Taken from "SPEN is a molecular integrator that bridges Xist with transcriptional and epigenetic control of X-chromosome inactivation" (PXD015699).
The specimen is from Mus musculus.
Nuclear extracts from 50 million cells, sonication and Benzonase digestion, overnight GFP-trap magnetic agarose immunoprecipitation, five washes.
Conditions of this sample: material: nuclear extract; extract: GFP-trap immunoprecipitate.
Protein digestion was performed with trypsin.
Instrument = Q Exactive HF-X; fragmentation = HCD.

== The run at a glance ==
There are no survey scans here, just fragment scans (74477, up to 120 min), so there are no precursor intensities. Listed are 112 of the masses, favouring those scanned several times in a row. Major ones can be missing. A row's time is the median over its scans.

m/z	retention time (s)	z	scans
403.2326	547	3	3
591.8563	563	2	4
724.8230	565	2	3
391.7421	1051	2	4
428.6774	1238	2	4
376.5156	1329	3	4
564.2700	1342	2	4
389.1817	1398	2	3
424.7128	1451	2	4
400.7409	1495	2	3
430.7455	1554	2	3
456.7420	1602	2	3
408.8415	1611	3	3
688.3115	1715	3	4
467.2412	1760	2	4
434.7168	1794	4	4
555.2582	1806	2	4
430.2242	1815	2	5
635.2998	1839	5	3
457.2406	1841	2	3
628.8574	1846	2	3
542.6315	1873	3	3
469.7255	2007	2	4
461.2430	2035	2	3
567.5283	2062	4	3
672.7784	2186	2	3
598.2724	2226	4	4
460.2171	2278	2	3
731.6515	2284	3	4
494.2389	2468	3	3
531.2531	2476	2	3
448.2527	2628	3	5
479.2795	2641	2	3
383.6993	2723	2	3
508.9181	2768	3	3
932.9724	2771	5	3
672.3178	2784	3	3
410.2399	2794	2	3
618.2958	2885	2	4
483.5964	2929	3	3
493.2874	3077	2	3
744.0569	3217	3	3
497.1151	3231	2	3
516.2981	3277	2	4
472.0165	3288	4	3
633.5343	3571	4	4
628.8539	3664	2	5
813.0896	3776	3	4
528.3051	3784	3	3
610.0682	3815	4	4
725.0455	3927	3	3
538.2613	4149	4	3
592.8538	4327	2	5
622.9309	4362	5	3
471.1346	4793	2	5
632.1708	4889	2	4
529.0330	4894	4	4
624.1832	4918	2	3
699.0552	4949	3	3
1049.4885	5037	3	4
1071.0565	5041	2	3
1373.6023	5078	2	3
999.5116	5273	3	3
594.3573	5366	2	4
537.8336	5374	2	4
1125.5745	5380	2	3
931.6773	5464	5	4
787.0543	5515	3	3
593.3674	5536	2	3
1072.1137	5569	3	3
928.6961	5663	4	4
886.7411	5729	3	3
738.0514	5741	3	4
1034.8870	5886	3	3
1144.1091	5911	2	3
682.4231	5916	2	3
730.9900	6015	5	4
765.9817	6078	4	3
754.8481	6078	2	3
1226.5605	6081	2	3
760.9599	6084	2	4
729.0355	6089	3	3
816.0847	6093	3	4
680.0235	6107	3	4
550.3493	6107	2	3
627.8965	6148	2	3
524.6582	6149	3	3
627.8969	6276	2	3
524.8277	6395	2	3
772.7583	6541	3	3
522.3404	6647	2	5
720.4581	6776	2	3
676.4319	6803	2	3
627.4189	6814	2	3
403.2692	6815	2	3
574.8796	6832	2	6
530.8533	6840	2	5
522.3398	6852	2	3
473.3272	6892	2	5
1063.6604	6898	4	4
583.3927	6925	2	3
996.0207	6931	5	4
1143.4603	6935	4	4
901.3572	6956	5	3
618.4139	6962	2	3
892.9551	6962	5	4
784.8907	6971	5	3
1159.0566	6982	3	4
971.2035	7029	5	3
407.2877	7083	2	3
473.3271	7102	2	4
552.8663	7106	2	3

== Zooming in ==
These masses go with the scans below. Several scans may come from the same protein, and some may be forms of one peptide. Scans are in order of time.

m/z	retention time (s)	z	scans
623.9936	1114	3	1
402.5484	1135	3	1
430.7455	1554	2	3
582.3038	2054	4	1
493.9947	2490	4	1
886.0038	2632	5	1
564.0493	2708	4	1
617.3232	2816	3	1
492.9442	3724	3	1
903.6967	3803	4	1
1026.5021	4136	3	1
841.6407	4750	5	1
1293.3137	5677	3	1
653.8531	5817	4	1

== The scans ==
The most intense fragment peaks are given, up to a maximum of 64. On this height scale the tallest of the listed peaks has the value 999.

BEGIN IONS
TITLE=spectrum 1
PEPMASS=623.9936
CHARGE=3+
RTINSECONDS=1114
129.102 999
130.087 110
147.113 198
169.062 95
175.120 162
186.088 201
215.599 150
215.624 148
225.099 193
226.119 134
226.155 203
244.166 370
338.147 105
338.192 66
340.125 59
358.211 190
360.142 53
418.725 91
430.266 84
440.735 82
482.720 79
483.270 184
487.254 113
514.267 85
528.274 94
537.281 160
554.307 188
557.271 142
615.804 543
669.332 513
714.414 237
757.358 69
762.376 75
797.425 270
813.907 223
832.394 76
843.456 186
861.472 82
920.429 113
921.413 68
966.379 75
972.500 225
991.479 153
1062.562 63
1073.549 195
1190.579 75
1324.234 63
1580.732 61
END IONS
Leading candidate: RTPQADKTEEVKENPK
Confidence: 99%
Other possibilities: none
Matched peaks: 147.11 (y1) | 244.17 (y2) | 358.21 (y3) | 487.25 (y4) | 714.41 (y6) | 843.46 (y7) | 972.50 (y8) | 1073.55 (y9) | 537.28 (y9²⁺) | 483.27 (b4) | 554.31 (b5) | 669.33 (b6) | 797.43 (b7) | 514.27 (b9²⁺) | 813.91 (b14²⁺) | 129.10 (y1-H2O) | 130.09 (y1-NH3) | 226.16 (y2-H2O) | 528.27 (y9-H2O²⁺) | 440.74 (b8-H2O²⁺) | 226.12 (internal PQ) | 360.14 (internal TEE)

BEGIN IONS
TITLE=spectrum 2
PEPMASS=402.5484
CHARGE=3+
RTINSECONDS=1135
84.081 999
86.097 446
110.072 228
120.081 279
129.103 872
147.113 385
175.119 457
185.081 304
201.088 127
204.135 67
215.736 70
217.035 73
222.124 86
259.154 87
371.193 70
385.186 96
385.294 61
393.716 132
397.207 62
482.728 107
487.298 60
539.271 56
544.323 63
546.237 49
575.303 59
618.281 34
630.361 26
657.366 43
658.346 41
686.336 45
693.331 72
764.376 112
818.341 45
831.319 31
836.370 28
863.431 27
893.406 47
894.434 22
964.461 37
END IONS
Leading candidate: KIAEAGSRMDK
Confidence: 99%
Other possibilities: none
Matched peaks: 147.11 (y1) | 693.33 (y6) | 764.38 (y7) | 893.41 (y8) | 964.46 (y9) | 482.73 (y9²⁺) | 539.27 (y10²⁺) | 657.37 (b7) | 129.10 (y1-H2O) | 84.08 (immonium K-NH3) | 86.10 (immonium L/I)

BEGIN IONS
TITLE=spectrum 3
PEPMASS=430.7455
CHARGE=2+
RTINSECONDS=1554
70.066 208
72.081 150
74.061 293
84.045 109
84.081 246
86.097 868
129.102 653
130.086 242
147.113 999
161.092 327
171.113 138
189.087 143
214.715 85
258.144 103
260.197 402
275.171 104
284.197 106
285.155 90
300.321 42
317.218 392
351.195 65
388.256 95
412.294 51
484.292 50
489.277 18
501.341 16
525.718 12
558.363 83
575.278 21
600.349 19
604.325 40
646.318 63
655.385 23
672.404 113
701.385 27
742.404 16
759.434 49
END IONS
Leading candidate: TSNGLIQK
Confidence: 99%
Other possibilities: none
Matched peaks: 147.11 (y1) | 275.17 (y2) | 388.26 (y3) | 501.34 (y4) | 558.36 (y5) | 672.40 (y6) | 759.43 (y7) | 189.09 (b2) | 129.10 (y1-H2O) | 130.09 (y1-NH3) | 258.14 (y2-NH3) | 742.40 (y7-NH3) | 74.06 (a1) | 161.09 (a2) | 171.11 (internal GL) | 284.20 (internal GLI) | 285.16 (internal NGL) | 84.05 (immonium Q-NH3) | 84.08 (immonium K-NH3) | 86.10 (immonium L/I)

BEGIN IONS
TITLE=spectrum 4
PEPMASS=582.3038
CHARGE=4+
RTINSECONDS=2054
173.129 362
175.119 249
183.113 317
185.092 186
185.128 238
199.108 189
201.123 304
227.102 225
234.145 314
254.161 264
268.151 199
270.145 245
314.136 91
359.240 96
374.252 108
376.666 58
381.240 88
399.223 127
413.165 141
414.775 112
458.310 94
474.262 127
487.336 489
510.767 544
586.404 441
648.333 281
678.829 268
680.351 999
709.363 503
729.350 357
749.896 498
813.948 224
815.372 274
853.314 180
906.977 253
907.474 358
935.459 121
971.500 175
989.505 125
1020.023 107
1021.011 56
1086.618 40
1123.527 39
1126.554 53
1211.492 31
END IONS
Leading candidate: LSSPEADKGPEEEENKVLARK
Confidence: 99%
Other possibilities: none
Matched peaks: 374.25 (y3) | 487.34 (y4) | 586.40 (y5) | 414.78 (y7²⁺) | 1086.62 (y9) | 749.90 (y13²⁺) | 813.95 (y14²⁺) | 906.98 (y16²⁺) | 971.50 (y17²⁺) | 1020.02 (y18²⁺) | 680.35 (y18³⁺) | 709.36 (y19³⁺) | 201.12 (b2) | 183.11 (b2-H2O) | 270.15 (b3-H2O) | 173.13 (a2) | 185.09 (internal SP) | 185.13 (internal LA) | 199.11 (internal PE-CO) | 227.10 (internal PE) | 314.14 (internal SPE) | 413.17 (internal PEAD) | 907.47 (y16²⁺ iso1)

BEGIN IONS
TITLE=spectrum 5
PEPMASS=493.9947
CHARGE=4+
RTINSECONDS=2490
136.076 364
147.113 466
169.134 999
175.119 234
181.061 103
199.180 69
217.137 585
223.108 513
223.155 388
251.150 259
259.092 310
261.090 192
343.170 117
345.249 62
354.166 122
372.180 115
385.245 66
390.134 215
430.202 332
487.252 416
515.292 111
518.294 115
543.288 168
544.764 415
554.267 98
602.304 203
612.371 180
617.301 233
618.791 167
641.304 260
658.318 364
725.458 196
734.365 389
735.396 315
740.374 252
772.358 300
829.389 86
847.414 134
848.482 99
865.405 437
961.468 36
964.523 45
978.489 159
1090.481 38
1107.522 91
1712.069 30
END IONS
Leading candidate: RGESLDNLDSQRPGSWR
Confidence: 99%
Other possibilities: none
Matched peaks: 175.12 (y1) | 602.30 (y5) | 487.25 (y8²⁺) | 544.76 (y9²⁺) | 343.17 (b3) | 430.20 (b4) | 543.29 (b5) | 658.32 (b6) | 772.36 (b7) | 515.29 (a5)
Likely interfering peptide: HINFEVVK [z=2] - 147.11 (y1) | 251.15 (b2) | 345.25 (y3) | 641.30 (b5) | 740.37 (b6) | 848.48 (y7)

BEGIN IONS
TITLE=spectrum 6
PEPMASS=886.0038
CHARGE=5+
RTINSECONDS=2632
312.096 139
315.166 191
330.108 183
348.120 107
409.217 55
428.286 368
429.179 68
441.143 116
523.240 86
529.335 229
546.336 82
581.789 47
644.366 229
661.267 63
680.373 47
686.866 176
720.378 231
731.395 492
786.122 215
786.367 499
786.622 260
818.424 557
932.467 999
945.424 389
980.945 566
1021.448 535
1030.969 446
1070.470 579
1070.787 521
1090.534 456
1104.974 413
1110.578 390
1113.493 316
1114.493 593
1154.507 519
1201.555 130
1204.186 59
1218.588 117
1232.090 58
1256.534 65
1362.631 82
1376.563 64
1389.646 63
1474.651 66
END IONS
Leading candidate: SQVEDAEDREDTVSEEKPESHNHGQNLFQSANSSDTPALK
Confidence: 90%
Other possibilities: none
Matched peaks: 428.29 (y4) | 529.34 (y5) | 644.37 (y6) | 731.40 (y7) | 818.42 (y8) | 932.47 (y9) | 1090.53 (y11) | 1218.59 (y12) | 315.17 (b3) | 1256.53 (b22²⁺) | 1201.56 (y12-NH3)

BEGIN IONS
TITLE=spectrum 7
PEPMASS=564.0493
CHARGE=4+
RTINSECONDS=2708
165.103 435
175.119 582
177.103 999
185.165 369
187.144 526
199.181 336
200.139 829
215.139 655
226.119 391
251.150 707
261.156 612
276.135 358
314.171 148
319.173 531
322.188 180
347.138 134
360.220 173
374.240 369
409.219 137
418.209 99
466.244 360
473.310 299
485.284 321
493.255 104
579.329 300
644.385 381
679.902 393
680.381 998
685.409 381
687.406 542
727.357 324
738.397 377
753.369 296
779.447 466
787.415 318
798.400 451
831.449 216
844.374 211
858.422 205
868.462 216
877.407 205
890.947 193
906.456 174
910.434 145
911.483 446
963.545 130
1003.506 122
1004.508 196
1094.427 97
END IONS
Leading candidate: FQKGEGKEEEKYIDVVINK
Confidence: 90%
Other possibilities: none
Matched peaks: 261.16 (y2) | 374.24 (y3) | 473.31 (y4) | 687.41 (y6) | 963.55 (y8) | 276.14 (b2) | 727.36 (b12²⁺) | 890.95 (b15²⁺)

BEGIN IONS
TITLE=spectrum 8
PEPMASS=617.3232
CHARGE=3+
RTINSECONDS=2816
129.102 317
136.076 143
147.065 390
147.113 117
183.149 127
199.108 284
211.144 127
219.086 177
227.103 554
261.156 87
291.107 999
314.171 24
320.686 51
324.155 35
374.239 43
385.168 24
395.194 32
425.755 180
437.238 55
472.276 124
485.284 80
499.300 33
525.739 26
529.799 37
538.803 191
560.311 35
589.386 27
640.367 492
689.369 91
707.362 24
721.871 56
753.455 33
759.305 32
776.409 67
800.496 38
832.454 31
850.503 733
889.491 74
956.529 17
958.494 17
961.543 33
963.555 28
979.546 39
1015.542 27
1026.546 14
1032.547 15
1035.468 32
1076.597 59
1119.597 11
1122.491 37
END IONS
Against scan 7, the neutral mass is about 403.22 Da lighter. Recurring here: that scan's y2, y3 and y8. Shifted by that mass, divided by the ion's charge: scan 7's b12²⁺ to 525.74 (b9²⁺ here).
Leading candidate: GEGKEEEKYIDVVINK
Confidence: 90%
Other possibilities: none
Matched peaks: 147.11 (y1) | 261.16 (y2) | 374.24 (y3) | 800.50 (y7) | 963.56 (y8) | 832.45 (y14²⁺) | 759.31 (b7) | 525.74 (b9²⁺) | 129.10 (y1-H2O) | 136.08 (immonium Y)
Likely interfering peptide: SAPEPLPAPEVK [z=2] - 472.28 (y4) | 640.37 (y6) | 753.46 (y7) | 850.50 (y8) | 979.55 (y9) | 1076.60 (y10)

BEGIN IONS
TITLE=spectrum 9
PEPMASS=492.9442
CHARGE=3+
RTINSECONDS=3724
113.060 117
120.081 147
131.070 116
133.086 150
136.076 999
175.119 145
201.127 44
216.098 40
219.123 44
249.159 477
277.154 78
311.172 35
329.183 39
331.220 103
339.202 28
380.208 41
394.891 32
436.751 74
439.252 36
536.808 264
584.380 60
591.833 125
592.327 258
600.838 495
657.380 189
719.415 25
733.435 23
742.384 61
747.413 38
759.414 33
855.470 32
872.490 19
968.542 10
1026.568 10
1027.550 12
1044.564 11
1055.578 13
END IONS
Leading candidate: YLQSLLAEVERR
Confidence: 99%
Other possibilities: none
Matched peaks: 175.12 (y1) | 331.22 (y2) | 759.41 (y6) | 380.21 (y6²⁺) | 872.49 (y7) | 436.75 (y7²⁺) | 536.81 (y9²⁺) | 600.84 (y10²⁺) | 657.38 (y11²⁺) | 277.15 (b2) | 742.38 (y6-NH3) | 855.47 (y7-NH3) | 1055.58 (y9-NH3) | 591.83 (y10-H2O²⁺) | 592.33 (y10-NH3²⁺) | 249.16 (a2) | 216.10 (internal QS) | 311.17 (internal LQS-H2O) | 329.18 (internal LQS) | 136.08 (immonium Y)

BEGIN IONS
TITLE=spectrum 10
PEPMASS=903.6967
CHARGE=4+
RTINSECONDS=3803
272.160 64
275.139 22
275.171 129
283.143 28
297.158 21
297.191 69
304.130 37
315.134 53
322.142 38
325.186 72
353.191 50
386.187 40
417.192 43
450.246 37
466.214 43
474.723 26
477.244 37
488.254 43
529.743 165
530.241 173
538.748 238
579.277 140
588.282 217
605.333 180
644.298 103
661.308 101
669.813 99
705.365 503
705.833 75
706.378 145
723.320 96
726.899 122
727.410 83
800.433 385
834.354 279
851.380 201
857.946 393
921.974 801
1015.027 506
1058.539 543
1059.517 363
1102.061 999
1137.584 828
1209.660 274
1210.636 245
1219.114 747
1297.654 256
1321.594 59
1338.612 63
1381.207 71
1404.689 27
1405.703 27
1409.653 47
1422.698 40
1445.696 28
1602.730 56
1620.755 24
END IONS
Leading candidate: QSPWHSQPAGVYASSSVQDFSRPPPQLLSTSNR
Confidence: 90%
Other possibilities: none
Matched peaks: 477.24 (y4) | 1209.66 (y11) | 605.33 (y11²⁺) | 726.90 (y13²⁺) | 800.43 (y14²⁺) | 857.95 (y15²⁺) | 921.97 (y16²⁺) | 1015.03 (y18²⁺) | 1058.54 (y19²⁺) | 1102.06 (y20²⁺) | 1137.58 (y21²⁺) | 1219.11 (y22²⁺) | 1381.21 (y26²⁺) | 723.32 (b6) | 851.38 (b7) | 474.72 (b8²⁺) | 538.75 (b10²⁺) | 588.28 (b11²⁺) | 1338.61 (b12) | 669.81 (b12²⁺) | 1409.65 (b13) | 834.35 (b7-NH3) | 417.19 (b7-H2O²⁺) | 529.74 (b10-H2O²⁺) | 530.24 (b10-NH3²⁺) | 579.28 (b11-H2O²⁺) | 1321.59 (b12-NH3) | 661.31 (b12-NH3²⁺) | 297.16 (internal QPA) | 304.13 (internal YAS-H2O) | 322.14 (internal YAS) | 325.19 (internal PAGV) | 488.25 (internal PAGVY)

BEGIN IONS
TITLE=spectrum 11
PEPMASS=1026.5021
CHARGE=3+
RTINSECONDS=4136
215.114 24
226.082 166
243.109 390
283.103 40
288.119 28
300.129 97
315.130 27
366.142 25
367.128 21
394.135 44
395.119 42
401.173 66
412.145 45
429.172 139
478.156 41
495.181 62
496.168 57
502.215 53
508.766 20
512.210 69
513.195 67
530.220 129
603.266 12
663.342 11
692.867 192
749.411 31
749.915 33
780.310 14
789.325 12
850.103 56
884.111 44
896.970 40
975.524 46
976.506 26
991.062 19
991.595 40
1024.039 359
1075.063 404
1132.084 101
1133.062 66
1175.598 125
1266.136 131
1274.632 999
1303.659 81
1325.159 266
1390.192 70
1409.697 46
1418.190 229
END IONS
Leading candidate: NQGETPTSDTPGTFFLPASLSANNTPTRR
Confidence: 90%
Other possibilities: none
Matched peaks: 508.77 (y9²⁺) | 692.87 (y13²⁺) | 749.41 (y14²⁺) | 975.52 (y18²⁺) | 1024.04 (y19²⁺) | 1132.08 (y21²⁺) | 1175.60 (y22²⁺) | 1274.63 (y24²⁺) | 1325.16 (y25²⁺) | 1418.19 (y27²⁺) | 243.11 (b2) | 300.13 (b3) | 429.17 (b4) | 530.22 (b5) | 1266.14 (y24-NH3²⁺) | 1409.70 (y27-NH3²⁺) | 226.08 (b2-NH3) | 283.10 (b3-NH3) | 412.15 (b4-NH3) | 512.21 (b5-H2O) | 513.20 (b5-NH3) | 215.11 (a2) | 288.12 (internal GET) | 315.13 (internal QGE) | 502.22 (internal PTSDT) | 749.92 (y14²⁺ iso1)

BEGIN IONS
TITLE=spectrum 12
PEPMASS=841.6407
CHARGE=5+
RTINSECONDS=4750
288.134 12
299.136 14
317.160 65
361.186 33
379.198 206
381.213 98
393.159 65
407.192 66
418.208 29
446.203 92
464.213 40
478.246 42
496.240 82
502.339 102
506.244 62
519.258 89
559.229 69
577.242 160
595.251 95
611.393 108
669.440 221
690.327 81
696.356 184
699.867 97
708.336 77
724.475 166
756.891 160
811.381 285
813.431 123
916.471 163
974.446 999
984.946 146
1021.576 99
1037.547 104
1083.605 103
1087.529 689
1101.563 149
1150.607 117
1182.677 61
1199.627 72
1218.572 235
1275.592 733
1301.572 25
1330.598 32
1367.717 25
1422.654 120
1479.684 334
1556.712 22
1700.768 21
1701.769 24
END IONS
Leading candidate: KFLIPDYNDEIRQAQLQELTYLNGGSENADVPVVR[Methyl]GK
Confidence: 55%
Other possibilities: another sequence or form, probability 45%
Matched peaks: 669.44 (y6) | 699.87 (y14²⁺) | 756.89 (y15²⁺) | 813.43 (y16²⁺) | 502.34 (b4) | 916.47 (b15²⁺) | 1101.56 (b18²⁺) | 1218.57 (b10-NH3) | 1199.63 (b20-H2O²⁺)
Likely interfering peptide: TTGFGMIYDSLDYAK [z=2] - 381.21 (y3) | 407.19 (b4) | 464.21 (b5) | 496.24 (y4) | 595.25 (b6) | 696.36 (y6) | 708.34 (b7) | 811.38 (y7) | 974.45 (y8) | 1087.53 (y9) | 1275.59 (y11) | 1301.57 (b12) | 1422.65 (y12) | 1479.68 (y13)

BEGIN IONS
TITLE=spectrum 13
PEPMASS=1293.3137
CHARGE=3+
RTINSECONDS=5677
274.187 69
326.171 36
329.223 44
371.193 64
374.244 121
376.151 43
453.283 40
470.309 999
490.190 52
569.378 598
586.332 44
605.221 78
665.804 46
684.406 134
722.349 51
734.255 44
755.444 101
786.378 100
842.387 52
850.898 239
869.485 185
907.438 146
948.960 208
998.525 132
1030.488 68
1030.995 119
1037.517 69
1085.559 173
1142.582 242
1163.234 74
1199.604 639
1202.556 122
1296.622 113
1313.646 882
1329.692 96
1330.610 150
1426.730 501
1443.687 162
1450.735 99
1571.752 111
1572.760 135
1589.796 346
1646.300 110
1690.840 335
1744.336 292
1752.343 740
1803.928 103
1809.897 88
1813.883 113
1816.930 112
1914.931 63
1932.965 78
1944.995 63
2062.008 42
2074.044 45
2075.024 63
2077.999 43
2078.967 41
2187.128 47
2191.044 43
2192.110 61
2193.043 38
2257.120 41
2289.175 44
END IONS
Leading candidate: FLIPDYNDEIRQAQLQELTYLNGGSENADVPVVR picked at isotope +1
Confidence: 85%
Other possibilities: another sequence or form, probability 15%
Matched peaks: 274.19 (y2) | 470.31 (y4) | 569.38 (y5) | 684.41 (y6) | 755.44 (y7) | 869.49 (y8) | 998.53 (y9) | 1085.56 (y10) | 1142.58 (y11) | 1199.60 (y12) | 1313.65 (y13) | 1426.73 (y14) | 1589.80 (y15) | 1690.84 (y16) | 1803.93 (y17) | 1932.97 (y18) | 1752.34 (y31²⁺) | 374.24 (b3) | 1816.93 (b15) | 1945.00 (b16) | 2074.04 (b17) | 1037.52 (b17²⁺) | 2187.13 (b18) | 1296.62 (y13-NH3) | 1572.76 (y15-NH3) | 453.28 (b4-H2O) | 1744.34 (b31-NH3²⁺) | 326.17 (internal IPD) | 371.19 (internal LQE) | 376.15 (internal PDY) | 605.22 (internal PDYND)

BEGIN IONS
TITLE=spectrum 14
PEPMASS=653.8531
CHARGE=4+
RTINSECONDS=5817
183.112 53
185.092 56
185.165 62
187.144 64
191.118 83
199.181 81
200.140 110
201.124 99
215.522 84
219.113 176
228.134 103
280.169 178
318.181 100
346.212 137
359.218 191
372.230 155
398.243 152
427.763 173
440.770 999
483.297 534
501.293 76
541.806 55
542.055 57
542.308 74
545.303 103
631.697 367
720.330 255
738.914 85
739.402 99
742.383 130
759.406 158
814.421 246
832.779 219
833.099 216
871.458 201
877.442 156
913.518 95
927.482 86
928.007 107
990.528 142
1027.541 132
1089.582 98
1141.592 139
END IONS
Leading candidate: VGYERDFLRYLQSLLAEVERR
Confidence: 90%
Other possibilities: none
Matched peaks: 280.17 (y4²⁺) | 759.41 (y6) | 738.91 (y12²⁺) | 631.70 (y15³⁺) | 720.33 (b6) | 814.42 (b13²⁺) | 927.48 (b15²⁺) | 1027.54 (b17²⁺) | 1141.59 (b19²⁺) | 542.31 (y4-NH3) | 742.38 (y6-NH3)

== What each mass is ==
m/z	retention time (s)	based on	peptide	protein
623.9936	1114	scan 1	RTPQADKTEEVKENPK	Wdhd1
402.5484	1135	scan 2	KIAEAGSRMDK	Ctnna1 (or a close relative)
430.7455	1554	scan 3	TSNGLIQK	Nanog
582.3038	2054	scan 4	LSSPEADKGPEEEENKVLARK	Nanog
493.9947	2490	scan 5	RGESLDNLDSQRPGSWR	Lmo7
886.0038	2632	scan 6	SQVEDAEDREDTVSEEKPESHNHGQNLFQSANSSDTPALK	Wdhd1
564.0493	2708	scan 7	FQKGEGKEEEKYIDVVINK	Khdrbs3
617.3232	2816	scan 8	GEGKEEEKYIDVVINK	Khdrbs3
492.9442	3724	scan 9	YLQSLLAEVERR	Luc7l3
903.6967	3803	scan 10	QSPWHSQPAGVYASSSVQDFSRPPPQLLSTSNR	Lmo7
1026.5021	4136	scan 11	NQGETPTSDTPGTFFLPASLSANNTPTRR	Cdc23
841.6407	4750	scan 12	KFLIPDYNDEIRQAQLQELTYLNGGSENADVPVVR[Methyl]GK (uncertain)	Khdrbs3, if the peptide is right
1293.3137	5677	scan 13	FLIPDYNDEIRQAQLQELTYLNGGSENADVPVVR picked at isotope +1	Khdrbs3
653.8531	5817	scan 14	VGYERDFLRYLQSLLAEVERR	Luc7l3

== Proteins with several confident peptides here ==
- Scans 1 and 6: 2 peptides of WD repeat and HMG-box DNA-binding protein 1 (Wdhd1, P59328). These scans cover residues 851-890 and 973-988 of its 1117 residues.
- Scans 3 and 4: 2 peptides of Homeobox protein NANOG (Nanog, Q80Z64). These scans cover residues 76-96 and 162-169 of its 305 residues.
- Scans 5 and 10: 2 peptides of LIM domain only 7 (Lmo7, E9PYF4). These scans cover residues 1530-1579 of its 1699 residues.
- Scans 7, 8 and 13: 3 peptides of KH domain-containing, RNA-binding, signal transduction-associated protein 3 (Khdrbs3, Q9R226). These scans cover residues 34-52 and 154-187 of its 346 residues. Scan 12 may belong here too.
- Scans 9 and 14: 2 peptides of Luc7-like protein 3 (Luc7l3, Q5SUF2). These scans cover residues 79-99 of its 432 residues.